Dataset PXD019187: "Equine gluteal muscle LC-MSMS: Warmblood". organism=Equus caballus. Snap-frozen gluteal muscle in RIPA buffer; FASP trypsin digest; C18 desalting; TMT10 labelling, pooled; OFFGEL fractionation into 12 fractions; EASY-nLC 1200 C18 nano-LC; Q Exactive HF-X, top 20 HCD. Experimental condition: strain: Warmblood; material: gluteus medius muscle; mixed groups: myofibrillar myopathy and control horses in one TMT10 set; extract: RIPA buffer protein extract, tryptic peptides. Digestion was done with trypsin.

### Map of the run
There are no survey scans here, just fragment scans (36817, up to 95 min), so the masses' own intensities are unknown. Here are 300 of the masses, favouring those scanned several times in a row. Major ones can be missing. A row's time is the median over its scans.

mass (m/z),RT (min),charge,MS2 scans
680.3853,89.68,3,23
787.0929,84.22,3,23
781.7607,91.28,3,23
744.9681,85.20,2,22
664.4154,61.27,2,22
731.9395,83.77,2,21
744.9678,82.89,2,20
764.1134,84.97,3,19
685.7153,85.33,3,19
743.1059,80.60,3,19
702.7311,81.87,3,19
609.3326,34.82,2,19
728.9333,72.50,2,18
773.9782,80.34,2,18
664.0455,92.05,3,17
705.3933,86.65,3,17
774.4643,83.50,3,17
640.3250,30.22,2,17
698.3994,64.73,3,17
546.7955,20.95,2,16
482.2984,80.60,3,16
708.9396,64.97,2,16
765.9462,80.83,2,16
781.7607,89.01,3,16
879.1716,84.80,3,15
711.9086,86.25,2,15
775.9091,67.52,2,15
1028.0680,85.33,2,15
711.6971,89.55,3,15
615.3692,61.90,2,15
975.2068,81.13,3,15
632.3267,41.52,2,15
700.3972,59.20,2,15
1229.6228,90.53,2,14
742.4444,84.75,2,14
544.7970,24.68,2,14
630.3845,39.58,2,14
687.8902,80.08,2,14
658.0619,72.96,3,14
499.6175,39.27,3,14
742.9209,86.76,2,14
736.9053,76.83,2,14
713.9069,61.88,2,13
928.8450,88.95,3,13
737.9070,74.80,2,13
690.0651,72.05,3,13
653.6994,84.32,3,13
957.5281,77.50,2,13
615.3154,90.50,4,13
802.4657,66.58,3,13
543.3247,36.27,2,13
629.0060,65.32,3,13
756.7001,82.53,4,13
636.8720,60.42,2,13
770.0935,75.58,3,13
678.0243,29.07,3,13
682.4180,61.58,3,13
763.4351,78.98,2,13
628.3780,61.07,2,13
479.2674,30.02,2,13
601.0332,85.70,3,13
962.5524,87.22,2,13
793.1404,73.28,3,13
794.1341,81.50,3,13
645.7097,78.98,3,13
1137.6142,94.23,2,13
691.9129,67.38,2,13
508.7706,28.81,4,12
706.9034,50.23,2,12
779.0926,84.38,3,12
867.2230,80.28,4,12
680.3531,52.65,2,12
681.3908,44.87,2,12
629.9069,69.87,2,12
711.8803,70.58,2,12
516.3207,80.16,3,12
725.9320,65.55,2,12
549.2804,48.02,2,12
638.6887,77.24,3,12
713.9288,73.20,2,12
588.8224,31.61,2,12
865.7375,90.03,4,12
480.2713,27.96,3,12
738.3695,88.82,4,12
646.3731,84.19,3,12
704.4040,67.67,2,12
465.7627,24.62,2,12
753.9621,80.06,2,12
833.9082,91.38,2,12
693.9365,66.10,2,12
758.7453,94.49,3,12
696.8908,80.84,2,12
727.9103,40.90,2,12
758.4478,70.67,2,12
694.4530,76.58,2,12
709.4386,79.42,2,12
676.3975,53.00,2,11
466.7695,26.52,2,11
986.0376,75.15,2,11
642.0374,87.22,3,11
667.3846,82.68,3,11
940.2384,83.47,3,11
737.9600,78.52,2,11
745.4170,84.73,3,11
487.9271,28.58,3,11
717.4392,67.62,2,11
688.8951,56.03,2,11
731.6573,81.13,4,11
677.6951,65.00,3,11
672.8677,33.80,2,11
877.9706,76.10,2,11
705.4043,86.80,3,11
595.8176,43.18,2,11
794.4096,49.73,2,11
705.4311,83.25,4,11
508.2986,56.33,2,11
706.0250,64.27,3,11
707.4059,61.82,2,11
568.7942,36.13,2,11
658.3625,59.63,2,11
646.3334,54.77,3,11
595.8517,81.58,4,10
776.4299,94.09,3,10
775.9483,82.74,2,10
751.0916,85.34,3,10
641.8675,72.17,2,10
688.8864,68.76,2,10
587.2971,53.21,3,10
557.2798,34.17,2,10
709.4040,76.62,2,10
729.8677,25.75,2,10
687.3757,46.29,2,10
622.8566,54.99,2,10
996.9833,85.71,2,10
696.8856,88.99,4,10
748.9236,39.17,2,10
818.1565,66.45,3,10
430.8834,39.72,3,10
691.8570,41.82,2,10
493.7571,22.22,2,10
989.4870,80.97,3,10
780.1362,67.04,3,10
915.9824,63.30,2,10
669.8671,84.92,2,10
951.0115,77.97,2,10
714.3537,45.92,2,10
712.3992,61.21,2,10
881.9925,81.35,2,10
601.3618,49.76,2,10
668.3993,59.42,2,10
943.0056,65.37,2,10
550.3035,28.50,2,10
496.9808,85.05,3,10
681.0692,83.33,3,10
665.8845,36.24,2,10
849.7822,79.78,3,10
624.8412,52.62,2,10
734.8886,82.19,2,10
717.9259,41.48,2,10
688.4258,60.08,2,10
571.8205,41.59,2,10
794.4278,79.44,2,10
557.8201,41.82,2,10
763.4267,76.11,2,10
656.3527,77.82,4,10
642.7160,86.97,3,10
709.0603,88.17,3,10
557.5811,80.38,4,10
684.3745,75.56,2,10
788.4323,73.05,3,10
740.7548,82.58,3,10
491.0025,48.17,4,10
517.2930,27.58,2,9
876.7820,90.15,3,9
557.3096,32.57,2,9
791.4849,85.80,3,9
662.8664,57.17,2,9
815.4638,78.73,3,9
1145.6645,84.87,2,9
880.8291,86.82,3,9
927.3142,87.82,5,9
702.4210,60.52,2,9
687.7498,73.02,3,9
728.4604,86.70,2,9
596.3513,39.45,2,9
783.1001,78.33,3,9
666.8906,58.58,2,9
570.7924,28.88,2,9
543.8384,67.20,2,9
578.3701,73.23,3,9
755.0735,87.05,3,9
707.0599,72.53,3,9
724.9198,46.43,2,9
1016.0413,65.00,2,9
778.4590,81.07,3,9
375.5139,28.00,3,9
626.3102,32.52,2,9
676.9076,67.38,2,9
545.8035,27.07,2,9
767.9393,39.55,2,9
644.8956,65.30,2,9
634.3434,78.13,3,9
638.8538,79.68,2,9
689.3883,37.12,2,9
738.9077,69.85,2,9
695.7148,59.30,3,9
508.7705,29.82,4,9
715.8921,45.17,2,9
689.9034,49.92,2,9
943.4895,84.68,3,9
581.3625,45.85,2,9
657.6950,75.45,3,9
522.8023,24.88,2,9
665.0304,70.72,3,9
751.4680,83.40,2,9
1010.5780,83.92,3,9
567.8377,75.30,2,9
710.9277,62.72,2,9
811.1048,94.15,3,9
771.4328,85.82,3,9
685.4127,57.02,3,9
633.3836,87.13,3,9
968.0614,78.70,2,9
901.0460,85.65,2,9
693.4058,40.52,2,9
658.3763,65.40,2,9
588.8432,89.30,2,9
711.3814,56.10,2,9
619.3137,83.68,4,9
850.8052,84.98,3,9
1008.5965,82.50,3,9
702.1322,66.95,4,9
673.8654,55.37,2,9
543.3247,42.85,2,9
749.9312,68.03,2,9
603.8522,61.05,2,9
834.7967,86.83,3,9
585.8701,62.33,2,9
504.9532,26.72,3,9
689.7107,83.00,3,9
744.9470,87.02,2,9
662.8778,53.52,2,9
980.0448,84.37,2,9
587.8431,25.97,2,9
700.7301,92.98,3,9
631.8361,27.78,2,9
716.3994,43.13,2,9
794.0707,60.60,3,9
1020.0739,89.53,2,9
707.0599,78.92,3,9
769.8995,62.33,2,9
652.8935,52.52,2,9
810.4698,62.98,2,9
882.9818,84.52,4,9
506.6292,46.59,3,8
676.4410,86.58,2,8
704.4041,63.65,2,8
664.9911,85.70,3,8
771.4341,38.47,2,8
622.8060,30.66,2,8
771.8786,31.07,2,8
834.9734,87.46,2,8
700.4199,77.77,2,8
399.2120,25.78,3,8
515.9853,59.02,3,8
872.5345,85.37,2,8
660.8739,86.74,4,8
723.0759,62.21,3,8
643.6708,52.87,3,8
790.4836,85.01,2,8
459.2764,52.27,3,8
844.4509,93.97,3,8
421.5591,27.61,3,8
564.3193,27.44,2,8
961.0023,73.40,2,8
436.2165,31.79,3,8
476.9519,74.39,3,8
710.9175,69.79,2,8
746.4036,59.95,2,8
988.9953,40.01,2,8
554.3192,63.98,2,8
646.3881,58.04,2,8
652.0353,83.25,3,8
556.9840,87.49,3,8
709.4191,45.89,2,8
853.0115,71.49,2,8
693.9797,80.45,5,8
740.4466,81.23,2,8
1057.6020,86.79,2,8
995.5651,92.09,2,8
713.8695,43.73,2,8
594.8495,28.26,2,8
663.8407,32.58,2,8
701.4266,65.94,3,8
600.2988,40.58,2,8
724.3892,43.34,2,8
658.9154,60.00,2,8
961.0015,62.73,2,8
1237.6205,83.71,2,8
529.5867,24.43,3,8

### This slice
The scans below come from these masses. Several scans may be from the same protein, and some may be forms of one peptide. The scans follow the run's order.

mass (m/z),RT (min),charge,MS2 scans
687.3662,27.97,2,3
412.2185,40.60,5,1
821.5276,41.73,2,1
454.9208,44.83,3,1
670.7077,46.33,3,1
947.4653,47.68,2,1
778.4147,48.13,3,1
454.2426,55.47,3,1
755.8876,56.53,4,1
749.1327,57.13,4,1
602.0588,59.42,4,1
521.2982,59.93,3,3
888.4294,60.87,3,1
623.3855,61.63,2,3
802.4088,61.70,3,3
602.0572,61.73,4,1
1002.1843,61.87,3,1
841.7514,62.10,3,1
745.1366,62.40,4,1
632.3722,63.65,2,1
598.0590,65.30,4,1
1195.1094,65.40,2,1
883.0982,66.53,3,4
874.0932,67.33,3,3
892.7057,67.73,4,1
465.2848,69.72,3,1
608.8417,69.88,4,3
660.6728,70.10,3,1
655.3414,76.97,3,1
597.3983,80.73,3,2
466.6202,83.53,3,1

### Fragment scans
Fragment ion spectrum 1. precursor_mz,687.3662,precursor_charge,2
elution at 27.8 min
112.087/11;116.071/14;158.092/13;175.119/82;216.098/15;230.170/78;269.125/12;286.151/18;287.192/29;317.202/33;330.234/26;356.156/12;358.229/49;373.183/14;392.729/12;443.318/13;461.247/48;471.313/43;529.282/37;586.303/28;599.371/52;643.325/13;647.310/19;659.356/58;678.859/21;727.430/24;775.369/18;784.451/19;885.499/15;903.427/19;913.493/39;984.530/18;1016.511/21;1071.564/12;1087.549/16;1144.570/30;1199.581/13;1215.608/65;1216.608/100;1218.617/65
Peptide matches:
1. (tmt)-GALQQGEASQR	secure
Annotation:
y1 175.119
y4 461.247
y6 647.310
y7 775.369
y8 903.427
y9 1016.511
y10 1087.549
b1 287.192
b2 358.229
b3 471.313
b4 599.371
b5 727.430
b6 784.451
b7 913.493
b8 984.530
b9 1071.564
y1-NH3 158.092
y2-NH3 286.151
y3-NH3 373.183
a2 330.234
a3 443.318
a7 885.499
precursor-NH3^2+ 678.859
internal-SQ 216.098
Imm-R-NH3 112.087
whole tag 230.170

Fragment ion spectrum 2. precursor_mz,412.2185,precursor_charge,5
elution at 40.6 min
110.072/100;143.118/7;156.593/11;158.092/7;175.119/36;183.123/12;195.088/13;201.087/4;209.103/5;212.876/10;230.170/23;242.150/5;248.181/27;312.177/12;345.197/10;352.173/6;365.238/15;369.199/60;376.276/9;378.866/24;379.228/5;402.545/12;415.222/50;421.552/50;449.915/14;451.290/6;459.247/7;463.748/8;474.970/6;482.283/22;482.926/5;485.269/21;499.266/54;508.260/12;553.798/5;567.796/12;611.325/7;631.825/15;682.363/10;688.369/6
Peptide matches:
1. (tmt)-DVGRGDPAHAGLAELGHR	secure
Annotation:
y1 175.119
y2 312.177
y2^2+ 156.593
y3 369.199
y4 482.283
y5 611.325
y6 682.363
b1 345.197
b6^2+ 415.222
b7^2+ 463.748
b8^2+ 499.266
b9^2+ 567.796
b9^3+ 378.866
b10^3+ 402.545
b11^2+ 631.825
b11^3+ 421.552
b12^2+ 688.369
b12^3+ 459.247
b13^3+ 482.926
y1-NH3 158.092
y3-NH3 352.173
internal-GH 195.088
internal-AE 201.087
internal-AH 209.103
internal-AGL 242.150
Imm-H 110.072
whole tag 230.170

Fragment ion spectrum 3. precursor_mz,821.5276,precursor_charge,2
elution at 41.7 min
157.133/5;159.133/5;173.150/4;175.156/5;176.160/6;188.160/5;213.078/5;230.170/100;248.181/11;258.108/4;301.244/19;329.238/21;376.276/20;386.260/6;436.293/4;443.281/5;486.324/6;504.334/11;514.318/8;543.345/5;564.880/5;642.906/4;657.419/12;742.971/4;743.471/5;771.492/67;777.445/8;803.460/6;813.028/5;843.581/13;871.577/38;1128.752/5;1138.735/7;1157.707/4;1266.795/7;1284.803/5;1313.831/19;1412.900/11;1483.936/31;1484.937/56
Peptide matches:
1. (tmt)-VGGAK(tmt)PGLQK(tmt)	secure
Annotation:
y1 376.276
y2 504.334
y5 771.492
y6 1128.752
y6^2+ 564.880
y9 1313.831
y9^2+ 657.419
b1 329.238
b2 386.260
b3 443.281
b4 514.318
b5 871.577
b5^2+ 436.293
b8 1138.735
b9 1266.795
y2-H2O 486.324
a1 301.244
a5 843.581
precursor-NH3^2+ 813.028
internal-GGAK(tmt) 543.345
whole tag 230.170

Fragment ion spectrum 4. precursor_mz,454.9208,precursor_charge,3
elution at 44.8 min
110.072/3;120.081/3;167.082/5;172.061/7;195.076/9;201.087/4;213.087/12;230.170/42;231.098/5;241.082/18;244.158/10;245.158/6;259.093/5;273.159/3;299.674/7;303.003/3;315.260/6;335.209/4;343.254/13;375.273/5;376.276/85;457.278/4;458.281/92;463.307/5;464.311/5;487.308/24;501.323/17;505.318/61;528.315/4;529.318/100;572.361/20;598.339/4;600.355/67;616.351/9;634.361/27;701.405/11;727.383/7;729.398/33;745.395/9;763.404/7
Peptide matches:
1. (tmt)-IDAAEEEK(tmt)	secure
Annotation:
y1 376.276
y2 505.318
y3 634.361
y4 763.404
b1 343.254
b2 458.281
b3 529.318
b4 600.355
b5 729.398
y2-H2O 487.308
y2-H2O^2+ 244.158
y3-H2O 616.351
y4-H2O 745.395
a1 315.260
a3 501.323
a4 572.361
a5 701.405
internal-AE 201.087
internal-EE-CO 231.098
internal-EE-H2O 241.082
internal-EE 259.093
whole tag 230.170

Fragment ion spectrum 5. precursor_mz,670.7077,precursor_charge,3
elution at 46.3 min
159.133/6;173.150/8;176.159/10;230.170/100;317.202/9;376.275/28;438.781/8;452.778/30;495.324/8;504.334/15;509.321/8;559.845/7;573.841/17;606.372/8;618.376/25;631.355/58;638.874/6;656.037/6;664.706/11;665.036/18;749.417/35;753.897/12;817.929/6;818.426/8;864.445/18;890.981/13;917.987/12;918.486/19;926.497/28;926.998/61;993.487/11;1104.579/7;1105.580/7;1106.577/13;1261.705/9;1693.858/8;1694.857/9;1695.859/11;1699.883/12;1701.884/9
Peptide matches:
1. (tmt)-STK(tmt)ELEDMNQK(tmt)	secure
Annotation:
y1 376.275
y2 504.334
y3 618.376
y4 749.417
y5 864.445
y6 993.487
y7 1106.577
b1 317.202
b4^2+ 452.778
b5^2+ 509.321
b6^2+ 573.841
b7 1261.705
b7^2+ 631.355
b9^2+ 753.897
b10^2+ 817.929
precursor-H2O^3+ 664.706
precursor-NH3^3+ 665.036
whole tag 230.170
b10^2+ iso1 818.426

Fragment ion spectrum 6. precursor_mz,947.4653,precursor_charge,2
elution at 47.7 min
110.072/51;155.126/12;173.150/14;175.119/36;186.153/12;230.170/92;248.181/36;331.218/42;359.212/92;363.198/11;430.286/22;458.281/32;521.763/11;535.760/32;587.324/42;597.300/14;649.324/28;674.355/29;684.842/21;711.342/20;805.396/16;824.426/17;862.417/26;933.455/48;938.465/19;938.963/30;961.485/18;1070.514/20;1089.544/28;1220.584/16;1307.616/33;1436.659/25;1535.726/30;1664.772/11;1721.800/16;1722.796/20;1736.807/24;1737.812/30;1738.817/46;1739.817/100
Peptide matches:
1. (tmt)-EAELDMNEELDK(tmt)	uncertain
2. (tmt)-TNMWTPVANM(ox)NGRR at M+1	outside chance
Annotation (top candidate):
y11 1535.726
b1 359.212
y7-H2O 1089.544
a1 331.218
precursor-H2O^2+ 938.465
precursor-NH3^2+ 938.963
whole tag 230.170

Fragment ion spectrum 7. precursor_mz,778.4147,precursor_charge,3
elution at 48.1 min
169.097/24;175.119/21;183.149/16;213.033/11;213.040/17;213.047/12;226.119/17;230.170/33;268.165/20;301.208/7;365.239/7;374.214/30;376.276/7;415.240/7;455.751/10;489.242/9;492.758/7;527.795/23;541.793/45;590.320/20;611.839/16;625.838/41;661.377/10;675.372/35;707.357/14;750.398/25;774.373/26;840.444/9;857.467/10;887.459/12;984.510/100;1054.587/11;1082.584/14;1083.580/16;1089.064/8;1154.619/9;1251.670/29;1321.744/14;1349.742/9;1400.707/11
Peptide matches:
1. (tmt)-GREPSTPQPAVPLGVEDQAR	secure
Annotation:
y1 175.119
y3 374.214
y4 489.242
y7 774.373
y8 887.459
y9 984.510
y9^2+ 492.758
y10 1083.580
y11 1154.619
y12 1251.670
b6 857.467
b8 1082.584
b8^2+ 541.793
b9^2+ 590.320
b10^2+ 625.838
b11 1349.742
b11^2+ 675.372
b6-NH3 840.444
a8 1054.587
a11 1321.744
internal-PA 169.097
internal-PQ 226.119
internal-PAV 268.165
whole tag 230.170

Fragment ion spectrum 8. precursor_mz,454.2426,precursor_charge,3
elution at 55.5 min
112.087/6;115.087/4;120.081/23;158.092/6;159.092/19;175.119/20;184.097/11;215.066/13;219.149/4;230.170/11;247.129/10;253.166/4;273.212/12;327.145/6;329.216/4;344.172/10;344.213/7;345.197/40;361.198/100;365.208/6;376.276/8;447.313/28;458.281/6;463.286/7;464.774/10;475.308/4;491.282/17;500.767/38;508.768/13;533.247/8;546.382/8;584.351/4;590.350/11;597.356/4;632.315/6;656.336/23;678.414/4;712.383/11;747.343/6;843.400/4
Peptide matches:
1. (tmt)-DLRDVGDWR	secure
Annotation:
y1 175.119
y2 361.198
y4 533.247
y5 632.315
y6 747.343
y8^2+ 508.768
b1 345.197
b2 458.281
b4^2+ 365.208
b7^2+ 500.767
y1-NH3 158.092
y2-NH3 344.172
b3-NH3 597.356
b4-NH3 712.383
Imm-R-NH3 112.087
Imm-W 159.092
whole tag 230.170

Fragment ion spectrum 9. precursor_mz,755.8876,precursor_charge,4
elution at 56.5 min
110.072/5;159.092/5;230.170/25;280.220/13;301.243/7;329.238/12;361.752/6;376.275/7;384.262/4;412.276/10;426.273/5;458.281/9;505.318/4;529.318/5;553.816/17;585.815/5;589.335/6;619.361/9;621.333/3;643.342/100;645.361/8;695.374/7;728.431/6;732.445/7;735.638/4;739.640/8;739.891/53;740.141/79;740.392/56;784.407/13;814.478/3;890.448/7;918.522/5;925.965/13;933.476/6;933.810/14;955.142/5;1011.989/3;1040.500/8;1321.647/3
Peptide matches:
1. (tmt)-K(tmt)YTM(ox)GDAPDYDRSQWLNEK(tmt)	secure
Annotation:
y1 376.275
y2 505.318
y3 619.361
y4 732.445
y5 918.522
y8^2+ 645.361
y10^2+ 784.407
y12^2+ 890.448
y13^2+ 925.965
y15^2+ 1011.989
b3^2+ 426.273
b6^2+ 585.815
b7^2+ 621.333
precursor-CH4SO^4+ 739.891
Imm-W 159.092
whole tag 230.170
precursor-CH4SO^4+ iso1 740.141
precursor-CH4SO^4+ iso2 740.392

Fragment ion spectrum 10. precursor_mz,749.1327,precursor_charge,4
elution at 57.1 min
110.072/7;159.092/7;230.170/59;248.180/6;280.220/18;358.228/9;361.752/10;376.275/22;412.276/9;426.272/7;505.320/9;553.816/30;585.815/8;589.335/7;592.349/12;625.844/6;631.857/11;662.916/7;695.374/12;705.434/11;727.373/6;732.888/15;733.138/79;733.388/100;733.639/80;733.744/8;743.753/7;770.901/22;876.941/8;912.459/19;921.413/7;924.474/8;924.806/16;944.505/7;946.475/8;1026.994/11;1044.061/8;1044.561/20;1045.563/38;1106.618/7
Peptide matches:
1. (tmt)-K(tmt)YTM(ox)GDAPDYDRSQWLSEK(tmt)	secure
Annotation:
y1 376.275
y2 505.320
y3 592.349
y4 705.434
y8^2+ 631.857
y10^2+ 770.901
y12^2+ 876.941
y13^2+ 912.459
b3^2+ 426.272
b6^2+ 585.815
b9^2+ 727.373
b6-CH4SO 1106.618
precursor-CH4SO^4+ 733.138
Imm-W 159.092
whole tag 230.170
precursor-CH4SO^4+ iso1 733.388
precursor-CH4SO^4+ iso2 733.639

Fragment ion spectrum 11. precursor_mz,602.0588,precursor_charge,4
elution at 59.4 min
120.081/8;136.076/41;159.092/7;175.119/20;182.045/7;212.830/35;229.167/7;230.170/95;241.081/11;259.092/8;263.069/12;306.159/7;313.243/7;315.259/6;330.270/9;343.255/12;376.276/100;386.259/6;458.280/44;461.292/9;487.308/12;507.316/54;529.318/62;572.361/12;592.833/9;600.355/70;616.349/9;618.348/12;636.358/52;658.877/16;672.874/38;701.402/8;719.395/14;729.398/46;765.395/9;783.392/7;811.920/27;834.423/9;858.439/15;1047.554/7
Relative to scan 4, the neutral mass is about 1042.47 Da heavier. Shared peaks include that scan's b1, b2, b3, b4, b5 and y1.
Peptide matches:
1. (tmt)-IDAAEEEK(tmt)YDM(ox)EMK(tmt)	secure
Annotation:
y1 376.276
y2 507.316
y3 636.358
y4 783.392
b1 343.255
b2 458.280
b3 529.318
b4 600.355
b5 729.398
b6 858.439
b8^2+ 672.874
b10^2+ 811.920
y3-H2O 618.348
y4-CH4SO 719.395
y5-CH4SO 834.423
a1 315.259
a4 572.361
a5 701.402
internal-EE-H2O 241.081
internal-EE 259.092
internal-DM(ox) 263.069
internal-EK(tmt) 487.308
internal-EEK(tmt) 616.349
internal-EK(tmt)YD 765.395
Imm-Y 136.076
whole tag 230.170

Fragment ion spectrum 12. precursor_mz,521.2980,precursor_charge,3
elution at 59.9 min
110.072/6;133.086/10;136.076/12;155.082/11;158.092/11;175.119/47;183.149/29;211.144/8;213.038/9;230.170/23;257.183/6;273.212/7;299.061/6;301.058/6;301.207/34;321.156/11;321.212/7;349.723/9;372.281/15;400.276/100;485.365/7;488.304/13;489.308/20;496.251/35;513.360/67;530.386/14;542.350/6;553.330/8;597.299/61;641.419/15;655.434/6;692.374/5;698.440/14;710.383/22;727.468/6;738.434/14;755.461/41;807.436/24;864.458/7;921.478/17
Peptide matches:
1. (tmt)-AVLQGGPLTGTYR	secure
Annotation:
y1 175.119
y4 496.251
y5 597.299
y6 710.383
y7 807.436
y8 864.458
y9 921.478
b1 301.207
b2 400.276
b3 513.360
b4 641.419
b5 698.440
b6 755.461
y1-NH3 158.092
y2-NH3 321.156
y6-H2O 692.374
b6-NH3 738.434
a1 273.212
a2 372.281
a3 485.365
a6 727.468
internal-GP 155.082
internal-PL-CO 183.149
internal-PL 211.144
Imm-Y 136.076
whole tag 230.170

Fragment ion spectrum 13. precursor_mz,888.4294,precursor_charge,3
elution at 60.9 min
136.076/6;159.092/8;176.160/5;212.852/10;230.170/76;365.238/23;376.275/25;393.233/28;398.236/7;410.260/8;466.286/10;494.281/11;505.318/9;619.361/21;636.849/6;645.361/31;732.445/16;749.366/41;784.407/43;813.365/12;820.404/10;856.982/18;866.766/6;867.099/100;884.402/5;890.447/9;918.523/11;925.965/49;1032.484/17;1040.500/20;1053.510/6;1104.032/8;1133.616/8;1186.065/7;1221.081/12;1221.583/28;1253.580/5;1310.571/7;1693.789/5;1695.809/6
Against scan 9, the neutral mass is about 357.25 Da lighter. The peaks in common include scan 9's y2, y3, y4, y5, y8^2+, y10^2+, y12^2+ and y13^2+.
Peptide matches:
1. (tmt)-YTM(ox)GDAPDYDRSQWLNEK(tmt)	secure
Annotation:
y1 376.275
y2 505.318
y3 619.361
y4 732.445
y5 918.523
y7 1133.616
y8^2+ 645.361
y10^2+ 784.407
y12^2+ 890.447
y13^2+ 925.965
b1 393.233
b2 494.281
b5 813.365
b6 884.402
y8-NH3^2+ 636.849
b5-CH4SO 749.366
b6-CH4SO 820.404
b8-CH4SO 1032.484
b10-CH4SO 1310.571
a1 365.238
a2 466.286
precursor-CH4SO^3+ 867.099
Imm-Y 136.076
Imm-W 159.092
whole tag 230.170

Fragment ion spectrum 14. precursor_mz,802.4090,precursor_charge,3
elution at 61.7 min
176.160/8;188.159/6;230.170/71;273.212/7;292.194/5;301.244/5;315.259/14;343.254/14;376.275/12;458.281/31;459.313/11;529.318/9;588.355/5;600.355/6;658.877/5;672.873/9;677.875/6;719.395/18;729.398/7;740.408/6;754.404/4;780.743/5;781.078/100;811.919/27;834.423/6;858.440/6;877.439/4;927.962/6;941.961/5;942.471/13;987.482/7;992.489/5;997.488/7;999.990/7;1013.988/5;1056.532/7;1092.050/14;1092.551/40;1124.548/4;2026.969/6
Same neutral mass as scan 11, in a different charge state, but 2 min later. A modification may sit on another residue here, which would move the fragments between the two sites. The peaks in common include that scan's b2, b3, b4, b5, b6, b8^2+, b10^2+ and y1.
Peptide matches:
1. (tmt)-IDAAEEEK(tmt)YDMEM(ox)K(tmt)	probable
Annotation:
y1 376.275
b1 343.254
b2 458.281
b3 529.318
b4 600.355
b5 729.398
b6 858.440
b7 987.482
b8^2+ 672.873
b9^2+ 754.404
b10^2+ 811.919
b11^2+ 877.439
b12^2+ 941.961
y2-CH4SO 459.313
y3-CH4SO 588.355
y4-CH4SO 719.395
y5-CH4SO 834.423
y6-CH4SO 997.488
a1 315.259
precursor-CH4SO^3+ 781.078
whole tag 230.170

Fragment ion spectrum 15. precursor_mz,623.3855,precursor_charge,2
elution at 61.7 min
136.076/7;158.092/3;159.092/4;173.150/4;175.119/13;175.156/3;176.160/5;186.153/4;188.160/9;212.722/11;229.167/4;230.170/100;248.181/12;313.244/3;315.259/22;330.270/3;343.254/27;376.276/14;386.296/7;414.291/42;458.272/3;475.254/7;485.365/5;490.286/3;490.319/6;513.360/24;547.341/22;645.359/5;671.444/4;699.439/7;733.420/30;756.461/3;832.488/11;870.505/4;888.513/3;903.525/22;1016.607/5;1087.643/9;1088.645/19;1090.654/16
Peptide matches:
1. (tmt)-IAVWGNK(tmt)	secure
Annotation:
y1 376.276
y2 490.319
y3 547.341
y4 733.420
y5 832.488
y6 903.525
b1 343.254
b2 414.291
b3 513.360
b4 699.439
b5 756.461
b6 870.505
a1 315.259
a2 386.296
a3 485.365
a4 671.444
Imm-W 159.092
whole tag 230.170

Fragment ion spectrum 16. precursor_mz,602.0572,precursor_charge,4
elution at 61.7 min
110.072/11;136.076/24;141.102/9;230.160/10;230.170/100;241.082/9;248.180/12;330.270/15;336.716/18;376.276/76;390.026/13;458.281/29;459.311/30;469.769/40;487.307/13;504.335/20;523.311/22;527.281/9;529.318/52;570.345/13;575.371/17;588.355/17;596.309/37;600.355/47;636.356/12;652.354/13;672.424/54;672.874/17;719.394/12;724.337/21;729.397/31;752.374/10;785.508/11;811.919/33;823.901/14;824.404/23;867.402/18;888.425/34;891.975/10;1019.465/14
The same neutral mass as scan 14, in a different charge state and at about the same time. Shared peaks include scan 14's b2, b3, b4, b5, b8^2+, b10^2+ and y1.
Peptide matches:
1. (tmt)-IDAAEEEK(tmt)YDMEM(ox)K(tmt)	probable
Annotation:
y1 376.276
y2 523.311
y3 652.354
b2 458.281
b3 529.318
b4 600.355
b5 729.397
b8^2+ 672.874
b10^2+ 811.919
y2-CH4SO 459.311
y3-CH4SO 588.355
y4-CH4SO 719.394
internal-K(tmt)YD 636.356
Imm-Y 136.076
whole tag 230.170

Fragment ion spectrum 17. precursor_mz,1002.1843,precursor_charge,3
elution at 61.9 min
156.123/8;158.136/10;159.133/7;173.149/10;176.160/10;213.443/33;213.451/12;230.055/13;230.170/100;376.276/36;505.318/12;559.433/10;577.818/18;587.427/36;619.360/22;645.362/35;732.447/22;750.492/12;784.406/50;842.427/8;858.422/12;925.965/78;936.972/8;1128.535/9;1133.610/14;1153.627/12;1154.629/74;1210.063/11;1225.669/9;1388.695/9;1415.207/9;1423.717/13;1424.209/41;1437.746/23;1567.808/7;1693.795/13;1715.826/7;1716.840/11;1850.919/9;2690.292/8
Against scan 9, the neutral mass is about 15.99 Da lighter. Recurring here: scan 9's y1, y2, y3, y4, y8^2+, y10^2+ and y13^2+. Moved by the same mass, divided by the ion's charge: scan 9's b6^2+ to 577.818.
Peptide matches:
1. (tmt)-K(tmt)YTMGDAPDYDRSQWLNEK(tmt)	secure
Annotation:
y1 376.276
y2 505.318
y3 619.360
y4 732.447
y7 1133.610
y8^2+ 645.362
y10 1567.808
y10^2+ 784.406
y13 1850.919
y13^2+ 925.965
b1 587.427
b2 750.492
b6 1154.629
b6^2+ 577.818
b7 1225.669
b9 1437.746
b11 1715.826
b11^2+ 858.422
b15-NH3^2+ 1128.535
a1 559.433
whole tag 230.170
b11 iso1 1716.840

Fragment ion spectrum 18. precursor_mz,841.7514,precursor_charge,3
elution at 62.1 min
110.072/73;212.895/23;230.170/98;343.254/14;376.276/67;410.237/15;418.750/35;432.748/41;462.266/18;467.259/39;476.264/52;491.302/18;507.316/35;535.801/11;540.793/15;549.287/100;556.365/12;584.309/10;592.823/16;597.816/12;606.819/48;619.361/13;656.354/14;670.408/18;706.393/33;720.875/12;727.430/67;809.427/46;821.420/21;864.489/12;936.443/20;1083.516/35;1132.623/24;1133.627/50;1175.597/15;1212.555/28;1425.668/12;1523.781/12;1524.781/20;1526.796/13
Peptide matches:
1. (tmt)-IVNNGHSFNVEFDDSQDK(tmt)	secure
Annotation:
y1 376.276
y2 491.302
y3 619.361
y4 706.393
y5 821.420
y6 936.443
y7 1083.516
y8 1212.555
y10 1425.668
b1 343.254
b3 556.365
b4 670.408
b5 727.430
b6 864.489
b6^2+ 432.748
b7^2+ 476.264
b9^2+ 606.819
b10^2+ 656.354
b11^2+ 720.875
b7-H2O^2+ 467.259
b8-H2O^2+ 540.793
b9-H2O^2+ 597.816
Imm-H 110.072
whole tag 230.170

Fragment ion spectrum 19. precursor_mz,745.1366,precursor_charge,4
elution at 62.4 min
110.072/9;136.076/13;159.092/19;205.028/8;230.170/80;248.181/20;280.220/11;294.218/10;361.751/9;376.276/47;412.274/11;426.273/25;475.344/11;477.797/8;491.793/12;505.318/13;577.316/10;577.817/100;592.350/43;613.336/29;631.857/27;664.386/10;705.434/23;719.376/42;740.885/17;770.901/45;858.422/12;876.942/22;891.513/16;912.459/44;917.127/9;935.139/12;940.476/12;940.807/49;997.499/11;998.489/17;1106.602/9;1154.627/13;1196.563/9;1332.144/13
Relative to scan 10, this peptide measures about 15.98 Da lighter. The peaks in common include that scan's y1, y2, y3, y4, y8^2+, y10^2+, y12^2+ and y13^2+. Shifted by that mass, divided by the ion's charge: that scan's b6^2+ to 577.817, b9^2+ to 719.376.
Peptide matches:
1. (tmt)-K(tmt)YTMGDAPDYDRSQWLSEK(tmt)	secure
Annotation:
y1 376.276
y2 505.318
y3 592.350
y4 705.434
y5 891.513
y7 1106.602
y8^2+ 631.857
y10^2+ 770.901
y12^2+ 876.942
y13^2+ 912.459
y15^2+ 998.489
b1^2+ 294.218
b3^2+ 426.273
b4^2+ 491.793
b6 1154.627
b6^2+ 577.817
b7^2+ 613.336
b9^2+ 719.376
b11^2+ 858.422
precursor-NH3^4+ 740.885
Imm-Y 136.076
Imm-W 159.092
whole tag 230.170

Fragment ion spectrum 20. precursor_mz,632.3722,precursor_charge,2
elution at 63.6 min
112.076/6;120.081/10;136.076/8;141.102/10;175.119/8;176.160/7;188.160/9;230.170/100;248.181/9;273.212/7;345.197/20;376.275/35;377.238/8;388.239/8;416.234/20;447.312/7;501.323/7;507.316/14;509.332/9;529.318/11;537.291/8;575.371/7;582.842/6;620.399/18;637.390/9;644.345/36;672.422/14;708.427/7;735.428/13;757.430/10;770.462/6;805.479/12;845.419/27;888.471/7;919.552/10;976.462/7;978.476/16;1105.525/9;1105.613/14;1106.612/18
Peptide matches:
1. (tmt)-DAIDLMK(tmt)	secure
Annotation:
y1 376.275
y2 507.316
y3 620.399
y4 735.428
y6 919.552
b1 345.197
b2 416.234
b3 529.318
b4 644.345
b5 757.430
b6 888.471
a2 388.239
a3 501.323
whole tag 230.170

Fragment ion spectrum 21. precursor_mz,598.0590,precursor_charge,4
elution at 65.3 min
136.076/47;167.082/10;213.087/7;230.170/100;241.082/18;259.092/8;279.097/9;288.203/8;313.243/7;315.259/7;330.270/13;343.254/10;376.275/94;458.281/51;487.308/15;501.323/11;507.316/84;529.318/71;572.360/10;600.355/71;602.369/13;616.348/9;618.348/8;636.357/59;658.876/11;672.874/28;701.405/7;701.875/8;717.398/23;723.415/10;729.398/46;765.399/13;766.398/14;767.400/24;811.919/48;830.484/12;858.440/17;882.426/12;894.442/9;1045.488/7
Against scan 16, this peptide measures about 15.99 Da lighter. Shared peaks include scan 16's b2, b3, b4, b5, b8^2+, b10^2+ and y1. Shifted by that mass: that scan's y2 to 507.316, y3 to 636.357.
Peptide matches:
1. (tmt)-IDAAEEEK(tmt)YDMEMK(tmt)	secure
Annotation:
y1 376.275
y2 507.316
y3 636.357
y4 767.400
y5 882.426
y6 1045.488
y7^2+ 701.875
y8^2+ 766.398
b1 343.254
b2 458.281
b3 529.318
b4 600.355
b5 729.398
b6 858.440
b8^2+ 672.874
b10^2+ 811.919
y3-H2O 618.348
a1 315.259
a3 501.323
a4 572.360
a5 701.405
internal-EE-H2O 241.082
internal-EE 259.092
internal-YD 279.097
internal-EK(tmt) 487.308
internal-EEK(tmt) 616.348
internal-EK(tmt)YD 765.399
Imm-Y 136.076
whole tag 230.170

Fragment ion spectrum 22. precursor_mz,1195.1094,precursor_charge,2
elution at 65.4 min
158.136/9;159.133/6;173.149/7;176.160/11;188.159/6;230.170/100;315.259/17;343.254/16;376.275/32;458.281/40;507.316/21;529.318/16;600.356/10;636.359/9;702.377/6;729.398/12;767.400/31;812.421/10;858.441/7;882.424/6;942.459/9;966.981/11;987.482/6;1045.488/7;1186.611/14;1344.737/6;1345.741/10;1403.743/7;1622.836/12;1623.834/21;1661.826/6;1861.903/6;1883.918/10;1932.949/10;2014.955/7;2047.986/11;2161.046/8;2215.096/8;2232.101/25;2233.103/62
The same neutral mass as scan 21, in a different charge state and at about the same time. Shared peaks include scan 21's b5, b6, y1, y2, y3, y4, y5 and y6.
Peptide matches:
1. (tmt)-IDAAEEEK(tmt)YDMEMK(tmt)	secure
Annotation:
y1 376.275
y2 507.316
y3 636.359
y4 767.400
y5 882.424
y6 1045.488
b1 343.254
b2 458.281
b3 529.318
b4 600.356
b5 729.398
b6 858.441
b7 987.482
b8 1344.737
b10 1622.836
a1 315.259
precursor-NH3^2+ 1186.611
whole tag 230.170
b8 iso1 1345.741
b10 iso1 1623.834

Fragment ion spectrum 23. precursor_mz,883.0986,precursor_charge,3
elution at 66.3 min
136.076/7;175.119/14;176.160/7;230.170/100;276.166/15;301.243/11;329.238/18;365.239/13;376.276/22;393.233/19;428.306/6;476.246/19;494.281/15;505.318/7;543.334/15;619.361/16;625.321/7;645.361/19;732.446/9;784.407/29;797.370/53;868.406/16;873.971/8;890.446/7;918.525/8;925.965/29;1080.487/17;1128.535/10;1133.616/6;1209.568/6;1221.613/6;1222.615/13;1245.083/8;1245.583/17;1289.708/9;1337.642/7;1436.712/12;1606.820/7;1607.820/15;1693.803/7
Against scan 13, this peptide measures about 15.99 Da lighter. Recurring here: scan 13's y3, y4, y5, y7, y8^2+, y10^2+, y12^2+ and y13^2+. Moved by the same mass: that scan's b5 to 797.370, b6 to 868.406.
Peptide matches:
1. (tmt)-YTMGDAPDYDRSQWLNEK(tmt)	secure
Annotation:
y1 376.276
y2 505.318
y3 619.361
y4 732.446
y5 918.525
y7 1133.616
y8 1289.708
y8^2+ 645.361
y10^2+ 784.407
y12^2+ 890.446
y13^2+ 925.965
b1 393.233
b2 494.281
b3 625.321
b5 797.370
b6 868.406
b8 1080.487
a1 365.239
Imm-Y 136.076
whole tag 230.170

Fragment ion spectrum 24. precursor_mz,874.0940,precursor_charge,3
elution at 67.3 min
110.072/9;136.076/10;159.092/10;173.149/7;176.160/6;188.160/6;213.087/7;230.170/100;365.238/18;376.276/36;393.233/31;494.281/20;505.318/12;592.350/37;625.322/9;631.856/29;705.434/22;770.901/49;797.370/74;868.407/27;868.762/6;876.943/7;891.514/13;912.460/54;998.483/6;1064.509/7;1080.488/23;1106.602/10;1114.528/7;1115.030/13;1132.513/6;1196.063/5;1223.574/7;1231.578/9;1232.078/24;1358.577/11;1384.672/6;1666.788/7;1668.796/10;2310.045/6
Against scan 19, the neutral mass is about 357.26 Da lighter. Shared peaks include scan 19's y4, y5, y7, y8^2+, y10^2+, y12^2+, y13^2+ and y15^2+. Shifted by that mass: scan 19's b6 to 797.370 (b5 here).
Peptide matches:
1. (tmt)-YTMGDAPDYDRSQWLSEK(tmt)	secure
Annotation:
y1 376.276
y2 505.318
y3 592.350
y4 705.434
y5 891.514
y7 1106.602
y8^2+ 631.856
y10^2+ 770.901
y12^2+ 876.943
y13^2+ 912.460
y15^2+ 998.483
y17^2+ 1114.528
b1 393.233
b2 494.281
b3 625.322
b5 797.370
b6 868.407
b8 1080.488
b10 1358.577
a1 365.238
internal-PD 213.087
Imm-Y 136.076
Imm-W 159.092
whole tag 230.170
y17^2+ iso1 1115.030

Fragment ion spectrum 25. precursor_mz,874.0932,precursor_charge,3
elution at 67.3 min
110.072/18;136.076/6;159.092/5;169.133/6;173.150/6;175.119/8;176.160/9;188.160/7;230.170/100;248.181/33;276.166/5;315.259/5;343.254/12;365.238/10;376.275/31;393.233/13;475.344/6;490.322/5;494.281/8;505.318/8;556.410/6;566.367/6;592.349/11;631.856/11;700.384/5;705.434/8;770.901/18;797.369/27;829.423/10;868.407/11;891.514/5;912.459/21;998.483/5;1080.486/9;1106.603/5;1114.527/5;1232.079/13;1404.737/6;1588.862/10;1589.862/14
Same precursor as scan 24 and at about the same time. Shared peaks include that scan's y4, y5, y7, y8^2+, y10^2+, y13^2+, y15^2+ and y17^2+.
Peptide matches:
1. (tmt)-YTMGDAPDYDRSQWLSEK(tmt)	secure
Annotation:
y1 376.275
y2 505.318
y3 592.349
y4 705.434
y5 891.514
y7 1106.603
y8^2+ 631.856
y10^2+ 770.901
y13^2+ 912.459
y15^2+ 998.483
y17^2+ 1114.527
b1 393.233
b2 494.281
b5 797.369
b6 868.407
b8 1080.486
a1 365.238
Imm-Y 136.076
Imm-W 159.092
whole tag 230.170

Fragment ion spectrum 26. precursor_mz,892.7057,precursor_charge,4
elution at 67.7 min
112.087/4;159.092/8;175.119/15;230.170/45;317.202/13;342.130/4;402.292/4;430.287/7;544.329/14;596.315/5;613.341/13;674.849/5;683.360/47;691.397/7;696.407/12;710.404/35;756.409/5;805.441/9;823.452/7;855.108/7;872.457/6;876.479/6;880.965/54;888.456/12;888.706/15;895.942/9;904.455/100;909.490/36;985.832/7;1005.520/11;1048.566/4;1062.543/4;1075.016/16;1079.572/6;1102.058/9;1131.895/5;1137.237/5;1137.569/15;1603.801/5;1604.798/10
Peptide matches:
1. (tmt)-SLNFNAEGK(tmt)PEDPMVDNWRPAQPLNNR	secure
Annotation:
y1 175.119
y5 613.341
y8 909.490
y11^2+ 683.360
y15^2+ 904.455
y18^2+ 1075.016
y20^3+ 855.108
b1 317.202
b2 430.287
b3 544.329
b4 691.397
b5 805.441
b6 876.479
b7 1005.520
b8 1062.543
b9^2+ 710.404
b11^2+ 823.452
b12^2+ 880.965
b16^2+ 1102.058
b22^3+ 985.832
y5-NH3 596.315
y9-NH3 1048.566
y11-NH3^2+ 674.849
y15-NH3^2+ 895.942
b12-NH3^2+ 872.457
a2 402.292
precursor-NH3^4+ 888.456
internal-PED 342.130
Imm-R-NH3 112.087
Imm-W 159.092
whole tag 230.170
precursor-NH3^4+ iso1 888.706

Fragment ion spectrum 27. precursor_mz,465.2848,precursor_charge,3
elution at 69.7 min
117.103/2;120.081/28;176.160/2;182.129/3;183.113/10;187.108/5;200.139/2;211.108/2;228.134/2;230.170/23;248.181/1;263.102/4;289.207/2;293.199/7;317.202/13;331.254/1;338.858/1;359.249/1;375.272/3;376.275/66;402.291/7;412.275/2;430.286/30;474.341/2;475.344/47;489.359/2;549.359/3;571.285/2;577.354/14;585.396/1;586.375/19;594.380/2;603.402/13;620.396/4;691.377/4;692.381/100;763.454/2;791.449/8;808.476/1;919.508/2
Peptide matches:
1. (tmt)-RTVEGFVK(tmt)	favoured
2. (tmt)-SLFPTSRK(tmt)	outside chance
Annotation (top candidate):
y1 376.275
y2 475.344
y5 808.476
y1-NH3 359.249
y5-NH3 791.449
Imm-F 120.081
whole tag 230.170

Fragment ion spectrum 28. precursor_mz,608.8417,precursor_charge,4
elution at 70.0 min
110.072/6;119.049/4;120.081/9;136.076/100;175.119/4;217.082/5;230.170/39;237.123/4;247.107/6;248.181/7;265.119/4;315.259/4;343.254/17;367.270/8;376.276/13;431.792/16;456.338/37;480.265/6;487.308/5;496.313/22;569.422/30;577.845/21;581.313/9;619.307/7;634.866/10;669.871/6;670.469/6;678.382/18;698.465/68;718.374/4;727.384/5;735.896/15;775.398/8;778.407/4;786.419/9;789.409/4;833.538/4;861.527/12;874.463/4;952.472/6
Peptide matches:
1. (tmt)-LLLEYTDSNYEEK(tmt)K(tmt)	secure
Annotation:
y1 376.276
y2^2+ 367.270
y3^2+ 431.792
y4^2+ 496.313
y5^2+ 577.845
y6^2+ 634.866
y7^2+ 678.382
y8^2+ 735.896
y9^2+ 786.419
b1 343.254
b2 456.338
b3 569.422
b4 698.465
b5 861.527
y4-H2O^2+ 487.308
y7-NH3^2+ 669.871
y8-NH3^2+ 727.384
a1 315.259
a4 670.469
a5 833.538
internal-TD 217.082
internal-YT-CO 237.123
internal-YT-H2O 247.107
internal-YT 265.119
Imm-Y 136.076
whole tag 230.170

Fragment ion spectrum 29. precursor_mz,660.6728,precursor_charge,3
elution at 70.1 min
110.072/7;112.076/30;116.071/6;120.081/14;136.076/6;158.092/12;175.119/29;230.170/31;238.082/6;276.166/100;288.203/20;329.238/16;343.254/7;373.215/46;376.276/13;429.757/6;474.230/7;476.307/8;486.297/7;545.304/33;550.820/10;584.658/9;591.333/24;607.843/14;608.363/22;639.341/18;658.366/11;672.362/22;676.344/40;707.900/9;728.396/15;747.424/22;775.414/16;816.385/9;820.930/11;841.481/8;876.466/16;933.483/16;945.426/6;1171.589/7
Peptide matches:
1. (tmt)-IRMDILENEVM(ox)DTR	secure
Annotation:
y1 175.119
y2 276.166
b1 343.254
b4^2+ 373.215
b5^2+ 429.757
b6^2+ 486.297
b7^2+ 550.820
b8^2+ 607.843
b9^2+ 672.362
y1-NH3 158.092
y4-CH4SO 474.230
y7-CH4SO 816.385
y8-CH4SO 945.426
y10-CH4SO 1171.589
b4-NH3 728.396
b5-NH3 841.481
precursor-CH4SO^3+ 639.341
whole tag 230.170

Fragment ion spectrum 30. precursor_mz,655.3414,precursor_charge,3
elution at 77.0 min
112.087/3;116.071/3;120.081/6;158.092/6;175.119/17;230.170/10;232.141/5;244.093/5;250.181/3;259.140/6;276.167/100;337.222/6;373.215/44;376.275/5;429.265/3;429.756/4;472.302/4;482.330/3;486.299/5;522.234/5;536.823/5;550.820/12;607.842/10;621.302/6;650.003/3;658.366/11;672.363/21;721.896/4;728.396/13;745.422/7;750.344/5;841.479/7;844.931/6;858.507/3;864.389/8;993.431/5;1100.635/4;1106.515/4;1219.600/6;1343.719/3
Relative to scan 29, the neutral mass is about 15.99 Da lighter. The peaks in common include scan 29's b4^2+, b5^2+, b6^2+, b7^2+, b8^2+, b9^2+, y1 and y2.
Peptide matches:
1. (tmt)-IRMDILENEVMDTR	secure
Annotation:
y1 175.119
y2 276.167
y4 522.234
y5 621.302
y6 750.344
y7 864.389
y8 993.431
y9 1106.515
y10 1219.600
b2^2+ 250.181
b4 745.422
b4^2+ 373.215
b5 858.507
b5^2+ 429.756
b6^2+ 486.299
b7 1100.635
b7^2+ 550.820
b8^2+ 607.842
b9 1343.719
b9^2+ 672.363
b10^2+ 721.896
b12^2+ 844.931
y1-NH3 158.092
y2-NH3 259.140
b2-NH3 482.330
b4-NH3 728.396
b5-NH3 841.479
internal-EN 244.093
Imm-R-NH3 112.087
whole tag 230.170

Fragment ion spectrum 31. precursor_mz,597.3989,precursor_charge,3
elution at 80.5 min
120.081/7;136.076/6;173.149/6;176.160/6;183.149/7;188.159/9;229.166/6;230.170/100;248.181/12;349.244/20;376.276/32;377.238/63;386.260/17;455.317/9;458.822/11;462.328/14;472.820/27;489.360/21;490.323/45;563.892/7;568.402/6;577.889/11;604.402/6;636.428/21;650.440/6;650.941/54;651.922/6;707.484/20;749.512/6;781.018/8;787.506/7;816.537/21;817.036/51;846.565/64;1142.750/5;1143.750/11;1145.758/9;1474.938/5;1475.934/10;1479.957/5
Peptide matches:
1. (tmt)-FLPK(tmt)PLFLK(tmt)	secure
Annotation:
y1 376.276
y2 489.360
y3 636.428
y4 749.512
y5 846.565
y7^2+ 650.941
y8^2+ 707.484
b1 377.238
b2 490.323
b4^2+ 472.820
b6^2+ 577.889
a1 349.244
a2 462.328
internal-PK(tmt) 455.317
internal-LPK(tmt) 568.402
Imm-F 120.081
whole tag 230.170

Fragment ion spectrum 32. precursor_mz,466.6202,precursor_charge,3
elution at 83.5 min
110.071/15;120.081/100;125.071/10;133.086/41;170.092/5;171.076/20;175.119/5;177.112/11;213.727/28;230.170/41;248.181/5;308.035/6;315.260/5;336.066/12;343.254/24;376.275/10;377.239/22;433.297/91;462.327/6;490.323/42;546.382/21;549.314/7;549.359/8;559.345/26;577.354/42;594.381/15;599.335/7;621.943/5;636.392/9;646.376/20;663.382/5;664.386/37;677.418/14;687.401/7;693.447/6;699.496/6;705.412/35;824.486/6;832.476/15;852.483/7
Peptide matches:
1. (tmt)-LFSQFLGK(tmt)	secure
Annotation:
y1 376.275
y2 433.297
y3 546.382
y4 693.447
b1 343.254
b2 490.323
b3 577.354
b4 705.412
b5 852.483
b3-H2O 559.345
b4-H2O 687.401
a1 315.260
a2 462.327
a3 549.359
a4 677.418
a5 824.486
Imm-F 120.081
whole tag 230.170

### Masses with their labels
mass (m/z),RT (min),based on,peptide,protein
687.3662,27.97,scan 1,(tmt)-GALQQGEASQR,PBXIP1
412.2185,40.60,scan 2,(tmt)-DVGRGDPAHAGLAELGHR,PBXIP1
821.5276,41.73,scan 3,(tmt)-VGGAK(tmt)PGLQK(tmt),CA2
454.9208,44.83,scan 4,(tmt)-IDAAEEEK(tmt),SYT8
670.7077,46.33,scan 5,(tmt)-STK(tmt)ELEDMNQK(tmt),SYT8
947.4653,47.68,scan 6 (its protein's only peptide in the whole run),(tmt)-EAELDMNEELDK(tmt) (only a guess),"PAFAH1B1, if the peptide is right (rests on one peptide)"
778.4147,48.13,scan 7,(tmt)-GREPSTPQPAVPLGVEDQAR,PBXIP1
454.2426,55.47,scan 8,(tmt)-DLRDVGDWR,SYT8
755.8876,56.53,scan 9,(tmt)-K(tmt)YTM(ox)GDAPDYDRSQWLNEK(tmt),Glutathione S-transferase (A0A3Q2I9R9)
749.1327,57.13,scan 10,(tmt)-K(tmt)YTM(ox)GDAPDYDRSQWLSEK(tmt),Glutathione S-transferase (A0A3Q2I9R9)
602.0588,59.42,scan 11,(tmt)-IDAAEEEK(tmt)YDM(ox)EMK(tmt),SYT8
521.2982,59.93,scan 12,(tmt)-AVLQGGPLTGTYR,CA2
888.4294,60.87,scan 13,(tmt)-YTM(ox)GDAPDYDRSQWLNEK(tmt),Glutathione S-transferase (A0A3Q2I9R9)
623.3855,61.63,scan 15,(tmt)-IAVWGNK(tmt),a variant or close relative of Glutathione S-transferase (A0A3Q2I9R9)
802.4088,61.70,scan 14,(tmt)-IDAAEEEK(tmt)YDMEM(ox)K(tmt),SYT8
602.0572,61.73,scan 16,(tmt)-IDAAEEEK(tmt)YDMEM(ox)K(tmt),SYT8
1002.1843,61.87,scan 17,(tmt)-K(tmt)YTMGDAPDYDRSQWLNEK(tmt),Glutathione S-transferase (A0A3Q2I9R9)
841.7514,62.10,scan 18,(tmt)-IVNNGHSFNVEFDDSQDK(tmt),CA2
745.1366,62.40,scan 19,(tmt)-K(tmt)YTMGDAPDYDRSQWLSEK(tmt),Glutathione S-transferase (A0A3Q2I9R9)
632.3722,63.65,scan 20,(tmt)-DAIDLMK(tmt),BPHL
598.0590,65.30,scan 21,(tmt)-IDAAEEEK(tmt)YDMEMK(tmt),SYT8
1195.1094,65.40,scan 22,(tmt)-IDAAEEEK(tmt)YDMEMK(tmt),SYT8
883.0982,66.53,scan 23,(tmt)-YTMGDAPDYDRSQWLNEK(tmt),Glutathione S-transferase (A0A3Q2I9R9)
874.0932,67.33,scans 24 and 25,(tmt)-YTMGDAPDYDRSQWLSEK(tmt),Glutathione S-transferase (A0A3Q2I9R9)
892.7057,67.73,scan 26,(tmt)-SLNFNAEGK(tmt)PEDPMVDNWRPAQPLNNR,CA2
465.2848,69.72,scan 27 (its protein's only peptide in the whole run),(tmt)-RTVEGFVK(tmt) (uncertain),"DNAH12, if the peptide is right (rests on one peptide)"
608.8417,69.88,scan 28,(tmt)-LLLEYTDSNYEEK(tmt)K(tmt),Glutathione S-transferase (A0A3Q2I9R9)
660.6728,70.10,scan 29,(tmt)-IRMDILENEVM(ox)DTR,Glutathione S-transferase (A0A3Q2I9R9)
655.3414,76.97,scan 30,(tmt)-IRMDILENEVMDTR,Glutathione S-transferase (A0A3Q2I9R9)
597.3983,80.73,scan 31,(tmt)-FLPK(tmt)PLFLK(tmt),Glutathione S-transferase (A0A3Q2I9R9)
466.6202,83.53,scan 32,(tmt)-LFSQFLGK(tmt),Glutathione S-transferase (A0A3Q2I9R9)

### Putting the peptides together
- Scans 1, 2 and 7: 3 peptides of PBX homeobox interacting protein 1 (PBXIP1, A0A9L0RTJ4). These scans cover residues 201-220, 356-366 and 459-476 of its 766 residues.
- Scans 3, 12, 18 and 26: 4 peptides of Carbonic anhydrase (CA2, F6YS25). These scans cover residues 148-178, 238-247 and 316-342 of its 349 residues.
- Scans 4, 5, 8, 11, 14, 16, 21 and 22: 4 peptides of Troponin I, cardiac muscle (SYT8, A0A9L0RPV1). These scans cover residues 367-380, 384-394 and 449-457 of its 477 residues.
- Scans 9, 10, 13, 15, 17, 19, 23, 24, 25, 28, 29, 30, 31 and 32: 9 peptides of Glutathione S-transferase (A0A3Q2I9R9) or of its close relatives.